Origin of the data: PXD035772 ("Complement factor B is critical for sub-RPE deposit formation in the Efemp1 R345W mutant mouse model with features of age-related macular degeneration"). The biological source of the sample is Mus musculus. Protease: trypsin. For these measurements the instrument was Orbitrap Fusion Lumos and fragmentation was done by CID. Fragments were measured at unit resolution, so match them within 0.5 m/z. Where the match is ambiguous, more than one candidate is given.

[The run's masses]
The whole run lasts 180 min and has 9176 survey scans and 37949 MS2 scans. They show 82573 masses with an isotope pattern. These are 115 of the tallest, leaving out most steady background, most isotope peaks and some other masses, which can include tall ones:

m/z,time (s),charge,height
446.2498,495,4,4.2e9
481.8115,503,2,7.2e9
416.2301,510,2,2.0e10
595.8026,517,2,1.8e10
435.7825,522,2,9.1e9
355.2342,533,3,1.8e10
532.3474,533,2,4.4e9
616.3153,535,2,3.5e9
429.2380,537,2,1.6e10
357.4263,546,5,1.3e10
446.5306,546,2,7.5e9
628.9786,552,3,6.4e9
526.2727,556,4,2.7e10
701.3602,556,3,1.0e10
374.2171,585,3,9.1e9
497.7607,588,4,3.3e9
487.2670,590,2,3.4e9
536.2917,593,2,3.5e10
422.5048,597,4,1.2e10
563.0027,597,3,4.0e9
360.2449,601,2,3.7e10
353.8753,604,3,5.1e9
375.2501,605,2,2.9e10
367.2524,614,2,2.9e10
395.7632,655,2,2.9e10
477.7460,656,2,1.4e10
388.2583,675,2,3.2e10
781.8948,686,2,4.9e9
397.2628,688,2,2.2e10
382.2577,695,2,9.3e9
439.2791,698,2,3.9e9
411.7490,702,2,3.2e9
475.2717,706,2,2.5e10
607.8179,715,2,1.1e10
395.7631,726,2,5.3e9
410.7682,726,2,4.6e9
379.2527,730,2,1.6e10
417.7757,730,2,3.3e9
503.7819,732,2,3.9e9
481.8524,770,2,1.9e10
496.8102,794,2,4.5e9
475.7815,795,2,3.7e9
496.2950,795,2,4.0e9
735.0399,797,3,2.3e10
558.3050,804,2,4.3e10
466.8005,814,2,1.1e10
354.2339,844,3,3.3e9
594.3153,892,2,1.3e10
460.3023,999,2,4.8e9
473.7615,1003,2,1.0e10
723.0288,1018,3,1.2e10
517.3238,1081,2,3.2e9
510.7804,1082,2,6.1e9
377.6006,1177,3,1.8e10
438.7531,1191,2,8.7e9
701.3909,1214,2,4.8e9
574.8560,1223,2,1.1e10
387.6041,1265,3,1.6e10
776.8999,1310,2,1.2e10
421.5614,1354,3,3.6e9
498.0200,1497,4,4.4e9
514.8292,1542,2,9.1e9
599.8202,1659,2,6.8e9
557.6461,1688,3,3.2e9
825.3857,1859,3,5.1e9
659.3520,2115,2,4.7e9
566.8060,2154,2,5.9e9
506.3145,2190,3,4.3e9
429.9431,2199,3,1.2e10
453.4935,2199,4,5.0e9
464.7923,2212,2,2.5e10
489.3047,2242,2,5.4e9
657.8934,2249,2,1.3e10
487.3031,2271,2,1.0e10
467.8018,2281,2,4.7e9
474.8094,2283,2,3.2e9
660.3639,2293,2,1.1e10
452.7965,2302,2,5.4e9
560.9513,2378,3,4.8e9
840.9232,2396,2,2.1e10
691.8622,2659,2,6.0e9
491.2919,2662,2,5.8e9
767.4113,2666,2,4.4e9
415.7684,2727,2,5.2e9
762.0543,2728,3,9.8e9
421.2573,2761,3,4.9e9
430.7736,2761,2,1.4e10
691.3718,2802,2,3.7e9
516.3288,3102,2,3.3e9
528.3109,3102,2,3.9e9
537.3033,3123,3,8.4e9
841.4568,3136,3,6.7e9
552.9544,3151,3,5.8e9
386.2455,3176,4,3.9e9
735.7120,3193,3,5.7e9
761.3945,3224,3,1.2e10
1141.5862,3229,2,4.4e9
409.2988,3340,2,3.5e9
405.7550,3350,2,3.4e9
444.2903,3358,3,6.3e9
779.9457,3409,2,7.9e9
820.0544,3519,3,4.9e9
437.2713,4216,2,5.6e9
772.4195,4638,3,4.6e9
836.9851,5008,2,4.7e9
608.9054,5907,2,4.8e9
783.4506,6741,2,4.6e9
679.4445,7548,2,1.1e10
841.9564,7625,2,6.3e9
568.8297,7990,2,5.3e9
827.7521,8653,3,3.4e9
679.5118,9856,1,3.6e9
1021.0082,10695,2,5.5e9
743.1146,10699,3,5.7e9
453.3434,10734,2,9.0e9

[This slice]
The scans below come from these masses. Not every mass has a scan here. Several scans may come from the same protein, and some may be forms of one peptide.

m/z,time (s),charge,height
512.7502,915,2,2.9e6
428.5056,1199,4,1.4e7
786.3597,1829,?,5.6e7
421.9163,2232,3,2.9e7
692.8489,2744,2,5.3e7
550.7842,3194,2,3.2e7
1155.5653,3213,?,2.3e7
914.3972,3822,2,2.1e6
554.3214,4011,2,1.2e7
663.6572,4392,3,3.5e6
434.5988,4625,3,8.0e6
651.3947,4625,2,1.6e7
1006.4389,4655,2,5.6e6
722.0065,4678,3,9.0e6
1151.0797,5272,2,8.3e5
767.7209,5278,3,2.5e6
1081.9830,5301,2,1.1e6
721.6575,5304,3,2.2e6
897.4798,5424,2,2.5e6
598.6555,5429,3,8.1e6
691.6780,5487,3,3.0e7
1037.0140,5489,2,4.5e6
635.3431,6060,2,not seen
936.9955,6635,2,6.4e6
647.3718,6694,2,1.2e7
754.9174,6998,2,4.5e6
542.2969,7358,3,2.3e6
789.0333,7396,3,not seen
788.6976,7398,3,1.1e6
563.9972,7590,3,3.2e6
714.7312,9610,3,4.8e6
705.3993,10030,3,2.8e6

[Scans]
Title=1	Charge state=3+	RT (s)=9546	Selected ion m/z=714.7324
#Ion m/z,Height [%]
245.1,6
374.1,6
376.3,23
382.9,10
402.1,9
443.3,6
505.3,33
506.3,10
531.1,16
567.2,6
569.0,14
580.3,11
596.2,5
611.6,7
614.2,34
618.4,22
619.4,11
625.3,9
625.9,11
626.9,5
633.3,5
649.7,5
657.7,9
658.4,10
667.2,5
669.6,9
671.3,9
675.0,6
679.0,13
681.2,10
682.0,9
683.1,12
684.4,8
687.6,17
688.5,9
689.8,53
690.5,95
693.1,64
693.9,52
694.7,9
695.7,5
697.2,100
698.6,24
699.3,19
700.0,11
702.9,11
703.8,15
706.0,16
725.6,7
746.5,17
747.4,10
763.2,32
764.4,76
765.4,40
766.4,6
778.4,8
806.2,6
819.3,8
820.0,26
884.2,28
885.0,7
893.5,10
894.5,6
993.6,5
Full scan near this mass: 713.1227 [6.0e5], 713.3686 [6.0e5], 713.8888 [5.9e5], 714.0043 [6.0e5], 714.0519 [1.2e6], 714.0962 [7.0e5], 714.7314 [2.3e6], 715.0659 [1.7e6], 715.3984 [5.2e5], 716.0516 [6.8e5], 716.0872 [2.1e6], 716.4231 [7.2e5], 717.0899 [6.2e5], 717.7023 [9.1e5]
Likeliest peptide: [+229.1629]-NVHLAPGW[+31.9898]LM[+15.9949]QLEK[+229.1629] (85%); anything else (15%)
Assignments: 764.4 (b5) | 689.8 (y9++) | 765.4 (b5 13C) | 505.3 (y2) | 763.2 (b11++) | 884.2 (b13++) | 376.3 (y1) | 618.4 (y3) | 699.3 (b10++) | 746.5 (y4) | 569.0 (b8++) | 619.4 (y3 13C) | 580.3 (b3) | 893.5 (y5) | 382.9 (b5++) | 506.3 (y2 13C) | 625.3 (b9++) | 725.6 (y10++) | 894.5 (y5 13C) | 443.3 (b2)

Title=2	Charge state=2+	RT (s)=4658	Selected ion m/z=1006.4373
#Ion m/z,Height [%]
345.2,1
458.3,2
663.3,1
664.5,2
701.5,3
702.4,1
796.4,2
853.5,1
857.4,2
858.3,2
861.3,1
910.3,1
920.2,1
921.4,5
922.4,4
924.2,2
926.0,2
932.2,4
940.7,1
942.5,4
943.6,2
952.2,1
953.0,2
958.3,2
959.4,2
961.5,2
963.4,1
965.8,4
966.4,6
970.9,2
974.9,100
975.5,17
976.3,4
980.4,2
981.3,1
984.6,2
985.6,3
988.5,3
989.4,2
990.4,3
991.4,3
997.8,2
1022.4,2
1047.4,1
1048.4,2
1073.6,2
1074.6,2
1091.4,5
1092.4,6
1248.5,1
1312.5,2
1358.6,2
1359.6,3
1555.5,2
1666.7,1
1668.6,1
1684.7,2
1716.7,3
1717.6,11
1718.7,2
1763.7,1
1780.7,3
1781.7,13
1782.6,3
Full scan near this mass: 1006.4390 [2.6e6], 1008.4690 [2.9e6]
Likeliest peptide: [+229.1629]-DINEC[+57.0215]ETPGIC[+57.0215]M[+15.9949]N[+0.9840]GR (50%); [+229.1629]-DINEC[+57.0215]ETP[+15.9949]GIC[+57.0215]MN[+0.9840]GR (20%); anything else (30%)
Positional isomers that this scan does not fully resolve.
Assignments (first sequence): 1091.4 (b7) | 921.4 (y8) | 990.4 (b6) | 701.5 (b4) | 1780.7 (b13) | 1358.6 (b10) | 702.4 (b4 13C)

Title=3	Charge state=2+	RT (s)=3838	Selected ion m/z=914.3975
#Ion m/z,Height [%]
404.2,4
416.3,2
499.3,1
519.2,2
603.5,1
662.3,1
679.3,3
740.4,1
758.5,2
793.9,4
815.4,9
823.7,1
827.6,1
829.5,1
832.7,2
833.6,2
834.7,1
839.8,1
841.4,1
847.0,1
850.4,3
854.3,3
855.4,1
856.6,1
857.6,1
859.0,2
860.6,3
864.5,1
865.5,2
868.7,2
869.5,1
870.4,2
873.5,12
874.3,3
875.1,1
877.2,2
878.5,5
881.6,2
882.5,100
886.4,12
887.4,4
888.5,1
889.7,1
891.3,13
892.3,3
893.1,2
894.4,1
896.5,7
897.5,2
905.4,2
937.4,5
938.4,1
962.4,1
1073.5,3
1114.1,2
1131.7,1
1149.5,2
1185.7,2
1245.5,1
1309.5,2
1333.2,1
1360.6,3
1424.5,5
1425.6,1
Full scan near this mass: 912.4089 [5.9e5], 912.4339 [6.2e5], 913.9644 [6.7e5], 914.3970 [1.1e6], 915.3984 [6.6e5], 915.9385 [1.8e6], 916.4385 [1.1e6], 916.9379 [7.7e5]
Likeliest peptide: [+229.1629]-C[+57.0215]EC[+57.0215]PN[+0.9840]GM[+15.9949]TLDATGR (60%); anything else (40%)
Assignments: 891.3 (b5) | 873.5 (b5-H2O) | 937.4 (y9) | 1424.5 (b10) | 404.2 (y4) | 892.3 (b5 13C) | 679.3 (b3) | 905.4 (prec-H2O++) | 1425.6 (b10 13C) | 938.4 (y9 13C)

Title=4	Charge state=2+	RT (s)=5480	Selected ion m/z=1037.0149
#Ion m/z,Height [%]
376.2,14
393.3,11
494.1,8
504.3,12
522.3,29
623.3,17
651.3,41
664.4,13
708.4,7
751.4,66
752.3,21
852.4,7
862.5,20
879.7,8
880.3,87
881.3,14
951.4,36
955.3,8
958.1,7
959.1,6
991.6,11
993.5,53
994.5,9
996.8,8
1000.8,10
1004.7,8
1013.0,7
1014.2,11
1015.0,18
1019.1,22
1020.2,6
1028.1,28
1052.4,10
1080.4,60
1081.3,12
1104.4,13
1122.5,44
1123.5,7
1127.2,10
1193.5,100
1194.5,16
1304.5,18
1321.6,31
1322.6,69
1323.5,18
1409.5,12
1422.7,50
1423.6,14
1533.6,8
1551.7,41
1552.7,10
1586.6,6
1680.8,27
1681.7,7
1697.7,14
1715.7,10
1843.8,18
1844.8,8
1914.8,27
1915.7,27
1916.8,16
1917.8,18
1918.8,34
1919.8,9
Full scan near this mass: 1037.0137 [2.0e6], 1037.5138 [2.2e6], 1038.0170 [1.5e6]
Likeliest peptide: [+229.1629]-YEETQAELESC[+57.0215]QK[+229.1629] (99%)
Assignments: 1193.5 (y8) | 880.3 (b5 or y5) | 1322.6 (b9) | 751.4 (y4) | 1080.4 (b7) | 993.5 (y6) | 1422.7 (y10) | 1122.5 (y7) | 651.3 (b3) | 1551.7 (y11) | 951.4 (b6) | 1321.6 (y9) | 522.3 (b2) | 1028.1 (prec-H2O++) | 1680.8 (y12) | 752.3 (b4) | 862.5 (b5-H2O or y5-H2O) | 1323.5 (b9 13C) | 1304.5 (b9-H2O or y9-NH3) | 623.3 (a3) | 1194.5 (y8 13C) | 1697.7 (b12) | 1423.6 (y10 13C) | 376.2 (y1) | 664.4 (y3) | 504.3 (y2 or b2-H2O) | 1081.3 (b7 13C) | 1409.5 (b10) | 393.3 (b1) | 1052.4 (a7) | 994.5 (y6 13C) | 1533.6 (y11-H2O) | 494.1 (a2) | 1681.7 (y12 13C) | 852.4 (a5) | 1123.5 (y7 13C)

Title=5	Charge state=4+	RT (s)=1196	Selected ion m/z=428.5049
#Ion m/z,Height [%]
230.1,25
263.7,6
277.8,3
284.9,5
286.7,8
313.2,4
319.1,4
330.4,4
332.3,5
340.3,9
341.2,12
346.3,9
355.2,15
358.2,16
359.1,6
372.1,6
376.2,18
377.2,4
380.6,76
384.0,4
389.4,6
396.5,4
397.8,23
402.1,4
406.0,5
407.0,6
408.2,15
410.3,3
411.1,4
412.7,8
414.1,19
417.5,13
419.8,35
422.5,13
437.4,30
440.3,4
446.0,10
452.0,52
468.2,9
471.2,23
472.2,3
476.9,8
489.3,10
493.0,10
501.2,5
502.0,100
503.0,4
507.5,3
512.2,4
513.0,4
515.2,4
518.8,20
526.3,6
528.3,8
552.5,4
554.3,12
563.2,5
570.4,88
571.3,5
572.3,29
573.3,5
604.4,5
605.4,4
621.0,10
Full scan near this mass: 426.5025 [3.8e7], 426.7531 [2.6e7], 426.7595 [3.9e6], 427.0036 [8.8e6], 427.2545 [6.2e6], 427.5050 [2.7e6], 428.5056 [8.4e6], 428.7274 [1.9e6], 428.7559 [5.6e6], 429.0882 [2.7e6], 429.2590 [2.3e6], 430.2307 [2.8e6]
Likeliest peptide: [+229.1629]-QLTHENVQRK[+229.1629] (99%)
Assignments: 502.0 (y6++) | 570.4 (y7++) | 380.6 (y7+++ or y4++) | 452.0 (y9+++) | 419.8 (b5++) | 437.4 (y5++) | 572.3 (b3) | 471.2 (b2) | 376.2 (y1) | 358.2 (b1) | 355.2 (b4++) | 554.3 (b3-H2O) | 621.0 (y8++) | 359.1 (b1 13C) | 573.3 (b3 13C) | 377.2 (y1 13C) | 472.2 (b2 13C)

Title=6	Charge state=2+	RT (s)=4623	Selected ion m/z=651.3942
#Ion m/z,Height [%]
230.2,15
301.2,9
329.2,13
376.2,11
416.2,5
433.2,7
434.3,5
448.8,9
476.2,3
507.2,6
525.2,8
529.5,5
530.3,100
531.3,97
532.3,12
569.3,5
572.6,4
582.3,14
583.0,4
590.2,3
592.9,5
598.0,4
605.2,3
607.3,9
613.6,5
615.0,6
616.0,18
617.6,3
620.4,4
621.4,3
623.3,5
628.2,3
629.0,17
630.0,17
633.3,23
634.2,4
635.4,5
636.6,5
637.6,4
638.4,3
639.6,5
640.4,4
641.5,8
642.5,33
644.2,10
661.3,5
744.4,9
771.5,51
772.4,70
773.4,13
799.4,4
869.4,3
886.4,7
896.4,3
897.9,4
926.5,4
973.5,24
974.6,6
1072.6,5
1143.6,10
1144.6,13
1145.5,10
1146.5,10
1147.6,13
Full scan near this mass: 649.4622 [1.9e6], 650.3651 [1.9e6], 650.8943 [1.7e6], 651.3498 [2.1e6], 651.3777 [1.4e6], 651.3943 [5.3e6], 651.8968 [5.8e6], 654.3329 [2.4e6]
Likeliest peptide: [+229.1629]-VSDLQPGK[+229.1629] (99%)
Assignments: 530.3 (y3) | 772.4 (b5) | 771.5 (y5) | 642.5 (prec-H2O++) | 973.5 (y7) | 773.4 (b5 13C) | 329.2 (b1) | 376.2 (y1) | 644.2 (b4) | 301.2 (a1) | 744.4 (a5) | 433.2 (y2) | 886.4 (y6) | 974.6 (y7 13C) | 926.5 (b7)

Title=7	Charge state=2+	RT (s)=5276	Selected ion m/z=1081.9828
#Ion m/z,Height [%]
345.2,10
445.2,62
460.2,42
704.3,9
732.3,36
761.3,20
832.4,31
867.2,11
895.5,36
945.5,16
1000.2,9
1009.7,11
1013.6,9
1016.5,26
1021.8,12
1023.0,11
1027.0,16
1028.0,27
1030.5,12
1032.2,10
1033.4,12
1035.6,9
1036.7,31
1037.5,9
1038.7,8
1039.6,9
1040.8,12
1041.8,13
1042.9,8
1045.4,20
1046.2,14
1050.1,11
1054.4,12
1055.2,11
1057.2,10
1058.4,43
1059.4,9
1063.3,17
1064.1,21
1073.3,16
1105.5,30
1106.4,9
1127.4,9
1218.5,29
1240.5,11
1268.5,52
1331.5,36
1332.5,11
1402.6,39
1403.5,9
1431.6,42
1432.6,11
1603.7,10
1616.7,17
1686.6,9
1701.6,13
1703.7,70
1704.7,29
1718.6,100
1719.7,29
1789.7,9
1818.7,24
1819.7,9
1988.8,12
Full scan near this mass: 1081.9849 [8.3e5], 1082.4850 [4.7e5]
Likeliest peptide: [+229.1629]-DDSGQYYC[+57.0215]IASNDAGAAR (99%)
Assignments: 1718.6 (b13) | 1703.7 (y16) | 445.2 (y5) | 1268.5 (y12) | 1058.4 (b7) | 460.2 (b2) | 1431.6 (y13) | 1402.6 (b10) | 895.5 (b6) | 732.3 (b5) | 1331.5 (b9) | 832.4 (y9) | 1105.5 (y11) | 1218.5 (b8) | 1704.7 (y16 13C) | 1719.7 (b13 13C) | 1818.7 (y17) | 761.3 (y8) | 1616.7 (y15) | 945.5 (y10) | 1073.3 (prec-H2O++) | 1701.6 (b13-NH3) | 1988.8 (b17) | 1432.6 (y13 13C) | 1332.5 (b9 13C) | 345.2 (b1) | 1603.7 (b12) | 704.3 (a5) | 1819.7 (y17 13C) | 1789.7 (b14) | 1106.4 (y11 13C) | 1686.6 (y16-NH3) | 1403.5 (b10 13C) | 1059.4 (b7 13C)

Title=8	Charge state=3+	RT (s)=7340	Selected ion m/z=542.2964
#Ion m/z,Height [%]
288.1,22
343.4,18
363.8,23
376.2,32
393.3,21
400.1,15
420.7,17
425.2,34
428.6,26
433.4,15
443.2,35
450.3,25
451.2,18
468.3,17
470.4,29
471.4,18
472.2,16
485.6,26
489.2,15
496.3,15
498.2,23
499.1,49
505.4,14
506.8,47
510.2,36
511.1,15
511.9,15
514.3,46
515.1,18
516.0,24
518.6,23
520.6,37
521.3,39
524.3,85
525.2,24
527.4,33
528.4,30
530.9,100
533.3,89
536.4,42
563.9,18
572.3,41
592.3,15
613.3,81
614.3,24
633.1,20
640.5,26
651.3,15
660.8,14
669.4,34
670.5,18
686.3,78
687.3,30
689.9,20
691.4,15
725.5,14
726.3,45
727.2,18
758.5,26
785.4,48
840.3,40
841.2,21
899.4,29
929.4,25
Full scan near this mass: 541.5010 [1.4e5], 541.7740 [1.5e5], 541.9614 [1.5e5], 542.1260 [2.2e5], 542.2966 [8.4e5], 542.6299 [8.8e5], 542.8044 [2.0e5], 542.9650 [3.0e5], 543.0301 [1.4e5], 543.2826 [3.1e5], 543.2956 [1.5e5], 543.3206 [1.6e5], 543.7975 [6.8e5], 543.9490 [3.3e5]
Likeliest peptide: [+229.1629]-PGDNLNVNFHLR (99%)
Assignments: 613.3 (b4) | 686.3 (y5) | 499.1 (b3) | 785.4 (y6) | 506.8 (y8++) | 726.3 (b5 or b11++) | 536.4 (prec-H2O+++) | 572.3 (y4) | 840.3 (b6) | 425.2 (y3) | 669.4 (b10++) | 527.4 (b8++) | 376.2 (y9+++) | 687.3 (y5 13C) | 470.4 (b7++) | 899.4 (y7) | 450.3 (y7++) | 614.3 (b4 13C) | 288.1 (y2) | 841.2 (b6 13C) | 393.3 (y6++) | 563.9 (y9++) | 420.7 (b6++)

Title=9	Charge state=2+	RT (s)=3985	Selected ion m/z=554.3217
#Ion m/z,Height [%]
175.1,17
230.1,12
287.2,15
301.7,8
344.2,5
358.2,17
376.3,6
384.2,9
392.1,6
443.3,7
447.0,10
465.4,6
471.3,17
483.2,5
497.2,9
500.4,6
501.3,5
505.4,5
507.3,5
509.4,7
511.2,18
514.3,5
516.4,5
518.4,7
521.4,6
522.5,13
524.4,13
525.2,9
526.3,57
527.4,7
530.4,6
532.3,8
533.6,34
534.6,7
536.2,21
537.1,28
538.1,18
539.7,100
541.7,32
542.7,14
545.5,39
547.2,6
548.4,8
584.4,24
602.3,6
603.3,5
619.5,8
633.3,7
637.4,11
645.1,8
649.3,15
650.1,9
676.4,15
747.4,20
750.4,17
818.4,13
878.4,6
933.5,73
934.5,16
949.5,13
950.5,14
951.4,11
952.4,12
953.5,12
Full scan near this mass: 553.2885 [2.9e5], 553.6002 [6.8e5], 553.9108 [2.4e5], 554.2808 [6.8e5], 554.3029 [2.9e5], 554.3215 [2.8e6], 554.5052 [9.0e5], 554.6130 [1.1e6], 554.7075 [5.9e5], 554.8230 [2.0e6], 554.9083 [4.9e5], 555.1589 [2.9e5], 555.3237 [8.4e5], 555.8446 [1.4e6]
Likeliest peptide: [+229.1629]-QILYADR (98%)
Assignments: 933.5 (b6) | 545.5 (prec-H2O++) | 584.4 (b3) | 747.4 (b4) | 750.4 (y6) | 175.1 (y1) | 471.3 (b2) | 358.2 (b1) | 934.5 (b6 13C) | 818.4 (b5) | 637.4 (y5) | 443.3 (a2) | 344.2 (y3-NH3) | 507.3 (y4-NH3)

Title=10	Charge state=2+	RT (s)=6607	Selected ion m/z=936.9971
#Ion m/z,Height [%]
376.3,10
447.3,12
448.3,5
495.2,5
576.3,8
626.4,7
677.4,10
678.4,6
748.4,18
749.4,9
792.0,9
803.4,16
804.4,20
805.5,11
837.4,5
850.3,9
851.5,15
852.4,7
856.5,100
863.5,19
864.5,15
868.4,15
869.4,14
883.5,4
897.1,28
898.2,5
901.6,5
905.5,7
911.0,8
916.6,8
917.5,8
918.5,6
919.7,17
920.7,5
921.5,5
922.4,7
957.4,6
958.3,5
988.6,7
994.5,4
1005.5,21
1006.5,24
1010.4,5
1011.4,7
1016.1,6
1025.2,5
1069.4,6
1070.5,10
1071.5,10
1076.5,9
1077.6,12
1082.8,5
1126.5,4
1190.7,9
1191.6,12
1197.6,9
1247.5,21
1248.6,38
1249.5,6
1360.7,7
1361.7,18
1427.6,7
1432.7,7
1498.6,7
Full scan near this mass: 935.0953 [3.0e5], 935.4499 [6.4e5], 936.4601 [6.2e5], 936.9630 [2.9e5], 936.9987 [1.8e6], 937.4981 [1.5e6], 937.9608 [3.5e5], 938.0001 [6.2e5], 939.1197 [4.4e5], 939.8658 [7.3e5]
Likeliest peptide: EAQLALGNAAADATEAK[+229.1629] (99%)
Assignments: 1247.5 (y11) | 1005.5 (y8) | 863.5 (y6) | 748.4 (y5) | 868.4 (b9) | 447.3 (y2) | 376.3 (y1) | 677.4 (y4) | 749.4 (y5 13C) | 1190.7 (y10) | 850.3 (b9-H2O) | 1076.5 (y9) | 576.3 (y3) | 916.6 (y7-H2O) | 922.4 (b10-NH3) | 1360.7 (y12) | 988.6 (y8-NH3) | 626.4 (b6) | 678.4 (y4 13C) | 495.2 (b5-H2O) | 921.5 (b10-H2O) | 1010.4 (b11) | 448.3 (y2 13C)

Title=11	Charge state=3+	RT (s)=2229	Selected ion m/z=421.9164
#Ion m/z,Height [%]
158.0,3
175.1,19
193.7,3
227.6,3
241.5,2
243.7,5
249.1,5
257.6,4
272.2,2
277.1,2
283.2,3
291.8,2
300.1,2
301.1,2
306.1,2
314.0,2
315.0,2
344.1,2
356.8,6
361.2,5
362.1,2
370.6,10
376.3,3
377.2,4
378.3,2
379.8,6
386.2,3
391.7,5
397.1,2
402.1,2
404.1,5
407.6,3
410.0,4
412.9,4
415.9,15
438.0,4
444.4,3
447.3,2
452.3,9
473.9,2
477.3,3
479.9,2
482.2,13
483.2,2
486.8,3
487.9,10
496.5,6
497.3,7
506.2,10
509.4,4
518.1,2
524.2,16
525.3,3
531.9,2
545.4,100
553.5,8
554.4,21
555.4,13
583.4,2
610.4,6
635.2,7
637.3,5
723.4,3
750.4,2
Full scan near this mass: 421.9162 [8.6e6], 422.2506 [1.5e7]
Relative to scan 9, the neutral mass is about 156.10 Da heavier. Shared peaks include scan 9's y1, y5 and y6.
Likeliest peptide: [+229.1629]-RQILYADR (99%)
Assignments: 545.4 (b7++) | 175.1 (y1) | 524.2 (y4) | 415.9 (prec-H2O+++) | 506.2 (y4-H2O) | 487.9 (b6++) | 370.6 (b4++) | 452.3 (b5++) | 361.2 (y3) | 637.3 (y5) | 386.2 (b1) | 525.3 (y4 13C) | 750.4 (y6) | 362.1 (y3 13C)

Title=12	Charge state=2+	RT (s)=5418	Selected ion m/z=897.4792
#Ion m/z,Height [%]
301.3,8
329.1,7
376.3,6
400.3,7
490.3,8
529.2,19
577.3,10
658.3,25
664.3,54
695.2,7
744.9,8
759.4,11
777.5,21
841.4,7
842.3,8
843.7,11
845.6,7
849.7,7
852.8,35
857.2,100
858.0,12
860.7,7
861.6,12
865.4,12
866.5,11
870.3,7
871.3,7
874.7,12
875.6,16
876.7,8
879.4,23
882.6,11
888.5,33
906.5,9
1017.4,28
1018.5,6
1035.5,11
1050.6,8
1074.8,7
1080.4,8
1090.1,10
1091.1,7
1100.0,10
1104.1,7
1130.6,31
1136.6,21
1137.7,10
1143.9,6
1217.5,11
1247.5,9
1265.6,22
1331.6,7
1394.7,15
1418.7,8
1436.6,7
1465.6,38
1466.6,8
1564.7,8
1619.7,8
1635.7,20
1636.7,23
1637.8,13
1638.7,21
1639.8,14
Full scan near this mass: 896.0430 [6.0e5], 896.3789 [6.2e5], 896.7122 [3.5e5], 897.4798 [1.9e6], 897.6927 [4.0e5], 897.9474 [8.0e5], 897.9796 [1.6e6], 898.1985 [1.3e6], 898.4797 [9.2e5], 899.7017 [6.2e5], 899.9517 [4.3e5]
Likeliest peptide: [+229.1629]-VAEETEEISSNK[+229.1629] (99%)
Assignments: 664.3 (y4) | 1465.6 (y11) | 1130.6 (b8) | 1017.4 (b7) | 658.3 (b4) | 1265.6 (y9) | 1136.6 (y8) | 777.5 (y5) | 529.2 (b3) | 1394.7 (y10) | 759.4 (b5) | 1035.5 (y7) | 1217.5 (b9) | 577.3 (y3) | 1137.7 (y8 13C) | 906.5 (y6) | 1247.5 (y9-H2O) | 1418.7 (b11) | 490.3 (y2) | 301.3 (a1) | 1466.6 (y11 13C) | 400.3 (b2) | 329.1 (b1) | 870.3 (b6-H2O) | 376.3 (y1)

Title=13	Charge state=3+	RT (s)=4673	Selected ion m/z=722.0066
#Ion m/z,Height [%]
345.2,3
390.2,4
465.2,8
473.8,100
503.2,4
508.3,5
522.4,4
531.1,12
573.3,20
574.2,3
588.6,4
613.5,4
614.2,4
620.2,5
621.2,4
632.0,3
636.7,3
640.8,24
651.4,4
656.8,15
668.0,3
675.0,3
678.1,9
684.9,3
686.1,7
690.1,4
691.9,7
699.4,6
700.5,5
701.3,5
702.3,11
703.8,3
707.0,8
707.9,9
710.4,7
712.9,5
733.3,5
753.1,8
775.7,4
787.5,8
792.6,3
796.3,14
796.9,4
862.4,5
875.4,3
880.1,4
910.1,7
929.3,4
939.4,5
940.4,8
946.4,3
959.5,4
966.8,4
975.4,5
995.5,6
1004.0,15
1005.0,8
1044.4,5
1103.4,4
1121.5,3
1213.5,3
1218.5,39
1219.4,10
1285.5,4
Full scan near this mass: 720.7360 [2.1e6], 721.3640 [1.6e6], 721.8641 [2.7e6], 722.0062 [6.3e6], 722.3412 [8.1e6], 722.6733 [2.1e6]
Likeliest peptide: [+229.1629]-DIDEC[+57.0215]LQN[+0.9840]GRIC[+57.0215]NNGR (99%)
Assignments: 473.8 (y8++) | 1218.5 (b8) | 573.3 (b3) | 796.3 (y13++) | 531.1 (y9++) | 702.3 (b4) | 1219.4 (b8 13C) | 995.5 (b15++) | 975.4 (b6) | 733.3 (y6) | 862.4 (b5) | 620.2 (y5) | 1103.4 (b7) | 946.4 (y8) | 345.2 (b1) | 574.2 (b3 13C)

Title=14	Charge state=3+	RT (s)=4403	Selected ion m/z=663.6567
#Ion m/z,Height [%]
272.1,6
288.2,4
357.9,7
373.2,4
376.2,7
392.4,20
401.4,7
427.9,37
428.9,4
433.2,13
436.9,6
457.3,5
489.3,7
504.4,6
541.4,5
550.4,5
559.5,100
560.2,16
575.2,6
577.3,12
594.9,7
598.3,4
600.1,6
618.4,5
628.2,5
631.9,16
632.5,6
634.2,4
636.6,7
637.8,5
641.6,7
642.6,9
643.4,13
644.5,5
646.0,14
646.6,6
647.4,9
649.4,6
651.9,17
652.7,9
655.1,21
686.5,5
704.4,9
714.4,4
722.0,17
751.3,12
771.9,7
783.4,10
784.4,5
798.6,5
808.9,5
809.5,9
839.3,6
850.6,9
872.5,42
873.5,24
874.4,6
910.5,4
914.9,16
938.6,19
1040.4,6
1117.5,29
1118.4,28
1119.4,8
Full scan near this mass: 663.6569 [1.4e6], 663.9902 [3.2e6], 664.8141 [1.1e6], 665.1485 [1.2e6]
Likeliest peptide: [+229.1629]-QVGEASAPGDC[+57.0215]LDSTPR (99%)
Assignments: 559.5 (y10++) | 872.5 (b7) | 1117.5 (y10) | 873.5 (b7 13C) | 643.4 (b4) | 783.4 (b6-H2O) | 642.6 (b11-H2O++) | 850.6 (b15-H2O++) | 594.9 (y11++) | 575.2 (y5) | 272.1 (y2) | 457.3 (b2) | 644.5 (b4 13C) | 808.9 (b14++) | 373.2 (y3) | 714.4 (b5)

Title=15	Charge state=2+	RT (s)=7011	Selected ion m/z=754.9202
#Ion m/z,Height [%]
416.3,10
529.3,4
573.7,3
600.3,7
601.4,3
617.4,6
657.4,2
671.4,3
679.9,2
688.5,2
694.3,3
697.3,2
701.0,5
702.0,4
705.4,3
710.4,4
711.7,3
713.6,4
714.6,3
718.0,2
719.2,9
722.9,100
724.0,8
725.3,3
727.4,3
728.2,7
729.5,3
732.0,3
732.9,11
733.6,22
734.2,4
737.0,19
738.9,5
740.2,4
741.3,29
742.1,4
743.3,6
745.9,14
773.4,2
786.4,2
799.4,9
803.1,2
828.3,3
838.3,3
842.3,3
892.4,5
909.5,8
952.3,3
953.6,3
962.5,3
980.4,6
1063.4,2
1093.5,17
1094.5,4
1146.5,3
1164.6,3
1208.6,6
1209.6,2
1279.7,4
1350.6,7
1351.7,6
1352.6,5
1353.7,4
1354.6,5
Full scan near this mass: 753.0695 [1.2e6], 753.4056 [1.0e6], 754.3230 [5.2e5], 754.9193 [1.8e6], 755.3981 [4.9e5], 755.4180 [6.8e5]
Likeliest peptide: [+229.1629]-ADLAAQYTTIGR (99%)
Assignments: 1093.5 (y10) | 745.9 (prec-H2O++) | 416.3 (b2) | 799.4 (b6) | 909.5 (y8) | 600.3 (b4) | 980.4 (y9) | 1208.6 (y11) | 892.4 (y8-NH3) | 710.4 (y6) | 1094.5 (y10 13C) | 601.4 (b4 13C) | 1164.6 (b9) | 671.4 (b5) | 1146.5 (b9-H2O) | 1209.6 (y11 13C) | 1063.4 (b8)

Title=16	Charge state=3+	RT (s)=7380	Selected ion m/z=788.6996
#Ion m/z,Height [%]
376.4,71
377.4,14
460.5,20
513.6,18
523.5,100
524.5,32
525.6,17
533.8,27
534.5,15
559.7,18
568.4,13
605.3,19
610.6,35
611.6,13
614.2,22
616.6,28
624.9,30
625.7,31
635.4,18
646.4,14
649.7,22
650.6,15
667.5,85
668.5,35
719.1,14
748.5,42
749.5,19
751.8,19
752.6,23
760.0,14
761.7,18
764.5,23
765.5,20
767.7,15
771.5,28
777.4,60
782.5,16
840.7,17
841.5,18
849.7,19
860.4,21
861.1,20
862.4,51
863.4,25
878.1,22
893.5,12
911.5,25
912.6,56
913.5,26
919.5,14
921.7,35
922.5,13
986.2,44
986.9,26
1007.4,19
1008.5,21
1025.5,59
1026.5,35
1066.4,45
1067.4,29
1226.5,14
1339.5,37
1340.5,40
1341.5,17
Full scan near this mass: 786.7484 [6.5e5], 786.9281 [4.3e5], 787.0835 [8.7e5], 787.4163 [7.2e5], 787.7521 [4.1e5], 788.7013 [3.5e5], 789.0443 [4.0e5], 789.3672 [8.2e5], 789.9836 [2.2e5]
Likeliest peptide: [+229.1629]-NMC[+57.0215]LNGM[+15.9949]C[+57.0215]INEDGSFK[+229.1629] (99%)
Assignments: 523.5 (y2) | 667.5 (y4) | 376.4 (y1) | 1025.5 (y7) | 912.6 (b14-H2O++) | 862.4 (b5) | 1066.4 (b7) | 986.2 (b15-H2O++) | 748.5 (b4) | 1339.5 (b9) | 668.5 (y4 13C) | 921.7 (b14++) | 610.6 (y3) | 1026.5 (y7 13C) | 524.5 (y2 13C) | 1067.4 (b7 13C) | 911.5 (y6) | 863.4 (b5 13C) | 764.5 (y5-H2O) | 614.2 (b8++) | 878.1 (b13++) | 749.5 (b4 13C) | 849.7 (b12++) | 751.8 (y11++) | 513.6 (y7++) | 635.4 (b3) | 782.5 (y5) | 1226.5 (b8) | 919.5 (b6) | 377.4 (y1 13C) | 611.6 (y3 13C) | 893.5 (y6-H2O)

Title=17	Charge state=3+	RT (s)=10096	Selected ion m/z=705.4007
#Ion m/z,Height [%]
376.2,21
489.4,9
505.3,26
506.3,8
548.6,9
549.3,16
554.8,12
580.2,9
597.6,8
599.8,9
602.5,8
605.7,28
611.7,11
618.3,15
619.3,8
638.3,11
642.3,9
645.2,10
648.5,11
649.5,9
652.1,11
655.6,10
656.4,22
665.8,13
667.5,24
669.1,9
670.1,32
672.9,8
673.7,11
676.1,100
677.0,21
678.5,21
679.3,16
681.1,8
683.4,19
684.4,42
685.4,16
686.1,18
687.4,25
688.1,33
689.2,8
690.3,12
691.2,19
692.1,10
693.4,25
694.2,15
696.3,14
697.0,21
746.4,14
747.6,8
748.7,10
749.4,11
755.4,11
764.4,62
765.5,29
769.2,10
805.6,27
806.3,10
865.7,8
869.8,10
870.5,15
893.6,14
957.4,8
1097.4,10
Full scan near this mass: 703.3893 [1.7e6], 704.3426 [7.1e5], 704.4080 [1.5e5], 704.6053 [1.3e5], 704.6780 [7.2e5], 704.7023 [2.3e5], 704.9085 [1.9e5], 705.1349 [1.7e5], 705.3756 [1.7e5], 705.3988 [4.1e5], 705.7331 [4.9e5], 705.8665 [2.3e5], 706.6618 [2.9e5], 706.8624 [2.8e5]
Against scan 1, this peptide measures about 28.00 Da lighter. Recurring here: scan 1's b3, b5, y1, y2, y3 and y5. Shifted by that mass, divided by the ion's charge: that scan's b8++ to 554.8, b9++ to 611.7, y9++ to 676.1.
Likeliest peptide: [+229.1629]-NVHLAPGW[+3.9949]LM[+15.9949]QLEK[+229.1629] (80%); anything else (20%)
Assignments: 676.1 (y9++) | 764.4 (b5) | 684.4 (b10++) | 765.5 (b5 13C) | 805.6 (b12++) | 505.3 (y2) | 693.4 (b4) | 376.2 (y1) | 618.3 (y3) | 893.6 (y5) | 746.4 (y4 or b5-H2O) | 554.8 (b8++) | 611.7 (b9++) | 580.2 (b3) | 506.3 (y2 13C)

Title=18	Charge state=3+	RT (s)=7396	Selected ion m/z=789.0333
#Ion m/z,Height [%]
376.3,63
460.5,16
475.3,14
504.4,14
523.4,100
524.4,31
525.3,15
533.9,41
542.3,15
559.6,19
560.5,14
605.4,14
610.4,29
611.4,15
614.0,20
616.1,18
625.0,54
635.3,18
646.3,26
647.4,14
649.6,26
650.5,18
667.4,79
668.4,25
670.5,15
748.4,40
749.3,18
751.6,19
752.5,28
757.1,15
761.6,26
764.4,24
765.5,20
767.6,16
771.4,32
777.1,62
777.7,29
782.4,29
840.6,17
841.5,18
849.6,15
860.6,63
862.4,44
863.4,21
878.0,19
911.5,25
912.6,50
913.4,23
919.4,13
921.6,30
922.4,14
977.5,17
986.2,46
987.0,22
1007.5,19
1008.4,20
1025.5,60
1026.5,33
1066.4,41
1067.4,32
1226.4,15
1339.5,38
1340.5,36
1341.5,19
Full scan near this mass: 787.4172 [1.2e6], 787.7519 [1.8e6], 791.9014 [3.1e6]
Likeliest peptide: [+229.1629]-NMC[+57.0215]LNGM[+15.9949]C[+57.0215]INEDGSFK[+229.1629] picked at isotope +1 (99%)
Assignments: 523.4 (y2) | 667.4 (y4) | 376.3 (y1) | 1025.5 (y7) | 912.6 (b14-H2O++) | 862.4 (b5) | 1066.4 (b7) | 748.4 (b4) | 1339.5 (b9) | 1340.5 (b9 13C) | 1026.5 (y7 13C) | 1067.4 (b7 13C) | 524.4 (y2 13C) | 921.6 (b14++) | 610.4 (y3) | 782.4 (y5) | 911.5 (y6) | 668.4 (y4 13C) | 764.4 (y5-H2O) | 863.4 (b5 13C) | 614.0 (b8++) | 1008.4 (y7-NH3) | 878.0 (b13++) | 1007.5 (y7-H2O) | 635.3 (b3) | 749.3 (b4 13C) | 1226.4 (b8) | 670.5 (b9++) | 849.6 (b12++) | 611.4 (y3 13C) | 475.3 (b2) | 919.4 (b6)

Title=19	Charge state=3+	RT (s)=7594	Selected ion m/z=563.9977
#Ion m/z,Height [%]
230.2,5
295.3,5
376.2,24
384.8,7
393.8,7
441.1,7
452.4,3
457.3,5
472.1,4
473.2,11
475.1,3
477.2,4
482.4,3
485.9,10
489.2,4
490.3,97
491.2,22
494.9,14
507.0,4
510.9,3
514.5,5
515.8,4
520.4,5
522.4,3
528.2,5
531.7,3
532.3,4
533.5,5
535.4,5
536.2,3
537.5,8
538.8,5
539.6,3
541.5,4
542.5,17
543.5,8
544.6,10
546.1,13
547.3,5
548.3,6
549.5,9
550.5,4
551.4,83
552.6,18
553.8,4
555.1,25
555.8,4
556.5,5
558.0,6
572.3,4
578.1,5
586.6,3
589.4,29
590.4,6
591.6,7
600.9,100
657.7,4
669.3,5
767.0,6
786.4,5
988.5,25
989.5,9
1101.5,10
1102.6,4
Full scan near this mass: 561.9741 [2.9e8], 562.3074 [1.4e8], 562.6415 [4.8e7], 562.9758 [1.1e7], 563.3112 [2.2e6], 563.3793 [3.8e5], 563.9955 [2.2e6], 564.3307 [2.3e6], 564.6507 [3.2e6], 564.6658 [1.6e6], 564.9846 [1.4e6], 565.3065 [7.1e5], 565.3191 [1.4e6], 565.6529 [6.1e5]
Likeliest peptide: [+229.1629]-VLNTESDLVNK[+229.1629] (99%)
Assignments: 600.9 (b9++) | 490.3 (y2) | 551.4 (b8++) | 589.4 (y3) | 988.5 (b7) | 376.2 (y1) | 491.2 (y2 13C) | 542.5 (b8-H2O++) | 494.9 (b7++) | 473.2 (y2-NH3) | 1101.5 (b8) | 485.9 (b7-H2O++) | 989.5 (b7 13C) | 393.8 (b5++) | 590.4 (y3 13C) | 556.5 (b3) | 786.4 (b5) | 1102.6 (b8 13C) | 572.3 (y3-NH3)

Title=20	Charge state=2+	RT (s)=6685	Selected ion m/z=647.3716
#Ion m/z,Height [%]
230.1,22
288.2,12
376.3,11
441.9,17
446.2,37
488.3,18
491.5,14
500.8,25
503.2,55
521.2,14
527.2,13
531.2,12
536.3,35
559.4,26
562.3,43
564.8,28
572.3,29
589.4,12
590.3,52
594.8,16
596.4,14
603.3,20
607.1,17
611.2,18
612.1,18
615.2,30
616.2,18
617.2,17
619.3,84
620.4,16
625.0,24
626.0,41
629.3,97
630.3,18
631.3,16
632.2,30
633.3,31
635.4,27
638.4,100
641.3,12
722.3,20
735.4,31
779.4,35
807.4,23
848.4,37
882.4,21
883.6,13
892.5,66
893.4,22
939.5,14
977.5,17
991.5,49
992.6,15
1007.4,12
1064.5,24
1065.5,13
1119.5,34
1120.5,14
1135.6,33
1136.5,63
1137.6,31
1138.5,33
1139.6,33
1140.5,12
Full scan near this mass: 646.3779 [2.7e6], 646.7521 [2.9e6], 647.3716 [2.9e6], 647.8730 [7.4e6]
Likeliest peptide: [+229.1629]-SEIYGLVQR (99%)
Assignments: 638.4 (prec-H2O++) | 892.5 (b6) | 991.5 (b7) | 848.4 (y7) | 446.2 (b2) | 779.4 (b5) | 1119.5 (b8) | 735.4 (y6) | 572.3 (y5) | 559.4 (b3) | 893.4 (b6 13C) | 722.3 (b4) | 977.5 (y8) | 992.6 (b7 13C) | 1120.5 (b8 13C) | 531.2 (a3)

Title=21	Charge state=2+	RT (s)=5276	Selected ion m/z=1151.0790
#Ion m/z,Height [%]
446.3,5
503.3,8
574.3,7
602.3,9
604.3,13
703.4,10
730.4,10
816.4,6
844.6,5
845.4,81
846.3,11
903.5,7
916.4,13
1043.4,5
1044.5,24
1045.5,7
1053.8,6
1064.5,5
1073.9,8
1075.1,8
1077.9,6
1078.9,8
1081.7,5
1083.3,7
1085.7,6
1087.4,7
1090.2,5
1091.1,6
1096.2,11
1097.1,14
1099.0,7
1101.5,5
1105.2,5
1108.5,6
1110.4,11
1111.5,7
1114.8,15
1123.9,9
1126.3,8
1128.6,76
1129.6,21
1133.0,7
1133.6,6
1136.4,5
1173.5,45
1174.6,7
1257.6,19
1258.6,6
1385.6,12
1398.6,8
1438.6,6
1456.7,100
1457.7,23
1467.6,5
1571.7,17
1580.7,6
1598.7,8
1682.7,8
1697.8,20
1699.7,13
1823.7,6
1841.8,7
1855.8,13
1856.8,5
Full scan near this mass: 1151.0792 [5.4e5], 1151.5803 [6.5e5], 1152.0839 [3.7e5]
Likeliest peptide: [+229.1629]-SEGVQDAQEPQSLVGSPSTR (99%)
Assignments: 1456.7 (y14) | 845.4 (b6) | 1128.6 (y11) | 1173.5 (b9) | 1044.5 (b8) | 1457.7 (y14 13C) | 1129.6 (y11 13C) | 1697.8 (b14) | 1257.6 (y12) | 1571.7 (y15) | 916.4 (b7) | 1855.8 (y18) | 1699.7 (y16) | 604.3 (y6) | 1385.6 (y13) | 846.3 (b6 13C) | 703.4 (y7) | 730.4 (b5) | 602.3 (b4) | 503.3 (b3) | 1598.7 (b13) | 1682.7 (y16-NH3) | 1398.6 (b11) | 1841.8 (b16) | 1045.5 (b8 13C) | 574.3 (a4) | 1174.6 (b9 13C) | 903.5 (y9) | 1580.7 (b13-H2O) | 1438.6 (y14-H2O) | 1823.7 (b16-H2O) | 1258.6 (y12 13C) | 816.4 (y8) | 1856.8 (y18 13C) | 446.3 (b2) | 1467.6 (b12-H2O)

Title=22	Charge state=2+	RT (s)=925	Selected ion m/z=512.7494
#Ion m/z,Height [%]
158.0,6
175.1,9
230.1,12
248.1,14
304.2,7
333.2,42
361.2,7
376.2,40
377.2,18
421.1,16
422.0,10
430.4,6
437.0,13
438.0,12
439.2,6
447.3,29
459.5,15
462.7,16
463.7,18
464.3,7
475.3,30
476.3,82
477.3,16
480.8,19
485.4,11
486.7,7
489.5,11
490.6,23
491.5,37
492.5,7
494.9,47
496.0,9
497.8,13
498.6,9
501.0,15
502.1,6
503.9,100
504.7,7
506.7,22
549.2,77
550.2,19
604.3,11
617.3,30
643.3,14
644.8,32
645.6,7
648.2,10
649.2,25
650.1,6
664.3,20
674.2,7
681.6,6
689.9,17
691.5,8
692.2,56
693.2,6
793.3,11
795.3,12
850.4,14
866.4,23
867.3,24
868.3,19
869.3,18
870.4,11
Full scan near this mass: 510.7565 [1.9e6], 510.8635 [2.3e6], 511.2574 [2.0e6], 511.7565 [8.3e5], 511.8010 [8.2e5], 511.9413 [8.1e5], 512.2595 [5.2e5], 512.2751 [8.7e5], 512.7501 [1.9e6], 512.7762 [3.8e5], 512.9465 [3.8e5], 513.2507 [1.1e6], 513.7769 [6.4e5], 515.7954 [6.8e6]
Likeliest peptide: [+229.1629]-MDSTEGR (75%); [+229.1629]-MSDESAR (5%); anything else (20%)
The fragments do not clearly separate these candidates.
Assignments (first sequence): 503.9 (prec-H2O++) | 476.3 (b2) | 549.2 (y5) | 333.2 (a1) | 664.3 (y6 or b4) | 550.2 (y5 13C) | 477.3 (b2 13C) | 850.4 (b6) | 793.3 (b5) | 175.1 (y1) | 158.0 (y1-NH3)

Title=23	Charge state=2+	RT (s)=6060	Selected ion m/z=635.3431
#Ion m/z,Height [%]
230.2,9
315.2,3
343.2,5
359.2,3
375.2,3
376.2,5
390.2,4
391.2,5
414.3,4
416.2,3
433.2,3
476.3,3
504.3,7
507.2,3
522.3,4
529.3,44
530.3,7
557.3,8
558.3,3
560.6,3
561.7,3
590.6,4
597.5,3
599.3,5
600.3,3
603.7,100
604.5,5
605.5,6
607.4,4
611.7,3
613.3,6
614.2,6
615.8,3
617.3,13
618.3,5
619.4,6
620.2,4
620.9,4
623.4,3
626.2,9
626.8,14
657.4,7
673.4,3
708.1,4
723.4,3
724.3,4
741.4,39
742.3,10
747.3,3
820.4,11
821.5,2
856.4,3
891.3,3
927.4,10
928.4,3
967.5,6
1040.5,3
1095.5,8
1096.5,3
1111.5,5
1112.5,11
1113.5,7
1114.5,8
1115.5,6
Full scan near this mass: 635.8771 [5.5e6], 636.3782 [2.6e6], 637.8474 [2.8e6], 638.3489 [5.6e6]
Likeliest peptide: [+229.1629]-LADQYFQR (99%)
Assignments: 529.3 (b3) | 741.4 (y5) | 820.4 (b5) | 742.3 (y5 13C) | 927.4 (y7) | 626.2 (prec-H2O++) | 1095.5 (b7) | 657.4 (b4) | 530.3 (b3 13C) | 967.5 (b6) | 613.3 (y4) | 343.2 (b1) | 414.3 (b2) | 724.3 (y5-NH3) | 723.4 (y5-H2O) | 433.2 (y3-NH3) | 856.4 (y6) | 928.4 (y7 13C) | 315.2 (a1) | 1096.5 (b7 13C) | 821.5 (b5 13C)

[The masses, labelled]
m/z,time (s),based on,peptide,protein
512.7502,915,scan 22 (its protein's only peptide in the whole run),[+229.1629]-MDSTEGR (uncertain),"Or5p69, if the peptide is right (rests on one peptide)"
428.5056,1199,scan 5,[+229.1629]-QLTHENVQRK[+229.1629],Sf3a3
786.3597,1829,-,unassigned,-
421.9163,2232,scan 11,[+229.1629]-RQILYADR,Myom3
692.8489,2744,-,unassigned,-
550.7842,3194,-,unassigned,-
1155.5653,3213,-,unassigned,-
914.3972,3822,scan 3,[+229.1629]-C[+57.0215]EC[+57.0215]PN[+0.9840]GM[+15.9949]TLDATGR (uncertain),"Fbn1, if the peptide is right"
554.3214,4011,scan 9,[+229.1629]-QILYADR,Myom3
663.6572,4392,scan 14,[+229.1629]-QVGEASAPGDC[+57.0215]LDSTPR,Arhgef12
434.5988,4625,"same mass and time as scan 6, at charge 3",[+229.1629]-VSDLQPGK[+229.1629],Myom3
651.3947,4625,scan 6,[+229.1629]-VSDLQPGK[+229.1629],Myom3
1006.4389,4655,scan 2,[+229.1629]-DINEC[+57.0215]ETPGIC[+57.0215]M[+15.9949]N[+0.9840]GR (uncertain),"Fbn1, if the peptide is right"
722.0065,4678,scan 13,[+229.1629]-DIDEC[+57.0215]LQN[+0.9840]GRIC[+57.0215]NNGR,Fbn1
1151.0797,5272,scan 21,[+229.1629]-SEGVQDAQEPQSLVGSPSTR,Arhgef12
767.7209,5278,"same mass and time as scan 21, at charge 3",[+229.1629]-SEGVQDAQEPQSLVGSPSTR,Arhgef12
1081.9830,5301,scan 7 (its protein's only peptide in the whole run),[+229.1629]-DDSGQYYC[+57.0215]IASNDAGAAR,Jam3 (rests on one peptide)
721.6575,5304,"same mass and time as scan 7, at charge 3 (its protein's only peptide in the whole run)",[+229.1629]-DDSGQYYC[+57.0215]IASNDAGAAR,Jam3 (rests on one peptide)
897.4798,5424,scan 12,[+229.1629]-VAEETEEISSNK[+229.1629],Cfdp1
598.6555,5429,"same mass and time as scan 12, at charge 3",[+229.1629]-VAEETEEISSNK[+229.1629],Cfdp1
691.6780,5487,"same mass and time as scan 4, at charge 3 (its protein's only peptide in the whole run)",[+229.1629]-YEETQAELESC[+57.0215]QK[+229.1629],Myh8 (rests on one peptide)
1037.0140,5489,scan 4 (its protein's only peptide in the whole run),[+229.1629]-YEETQAELESC[+57.0215]QK[+229.1629],Myh8 (rests on one peptide)
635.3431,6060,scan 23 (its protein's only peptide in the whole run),[+229.1629]-LADQYFQR,Poc5 (rests on one peptide)
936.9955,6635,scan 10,EAQLALGNAAADATEAK[+229.1629],Lamc1
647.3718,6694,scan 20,[+229.1629]-SEIYGLVQR,Arhgef12
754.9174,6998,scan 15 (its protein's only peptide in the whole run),[+229.1629]-ADLAAQYTTIGR,Sgsh (rests on one peptide)
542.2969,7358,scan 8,[+229.1629]-PGDNLNVNFHLR,C3
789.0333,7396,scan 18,[+229.1629]-NMC[+57.0215]LNGM[+15.9949]C[+57.0215]INEDGSFK[+229.1629] picked at isotope +1,Fbn1 (or a close relative)
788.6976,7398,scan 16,[+229.1629]-NMC[+57.0215]LNGM[+15.9949]C[+57.0215]INEDGSFK[+229.1629],Fbn1 (or a close relative)
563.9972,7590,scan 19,[+229.1629]-VLNTESDLVNK[+229.1629],Qsox1
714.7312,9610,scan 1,[+229.1629]-NVHLAPGW[+31.9898]LM[+15.9949]QLEK[+229.1629],Dync1h1
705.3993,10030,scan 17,[+229.1629]-NVHLAPGW[+3.9949]LM[+15.9949]QLEK[+229.1629] (uncertain),"Dync1h1, if the peptide is right"

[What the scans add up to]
- Scans 6, 9 and 11: 3 peptides of Myomesin-3 (Myom3, A2ABU4). These scans cover residues 320-327 and 865-872 of its 1439 residues.
- Scans 13, 16 and 18: 2 peptides of Fibrillin-1 (Fbn1, Q61554). These scans cover residues 532-547 and 582-597 of its 2873 residues. 1 of the peptides could also come from a close relative. Scans 2 and 3 may belong here too.
- Scans 14, 20 and 21: 3 peptides of Rho guanine nucleotide exchange factor 12 (Arhgef12, F8VQN6). These scans cover residues 63-71, 327-346 and 690-706 of its 1544 residues.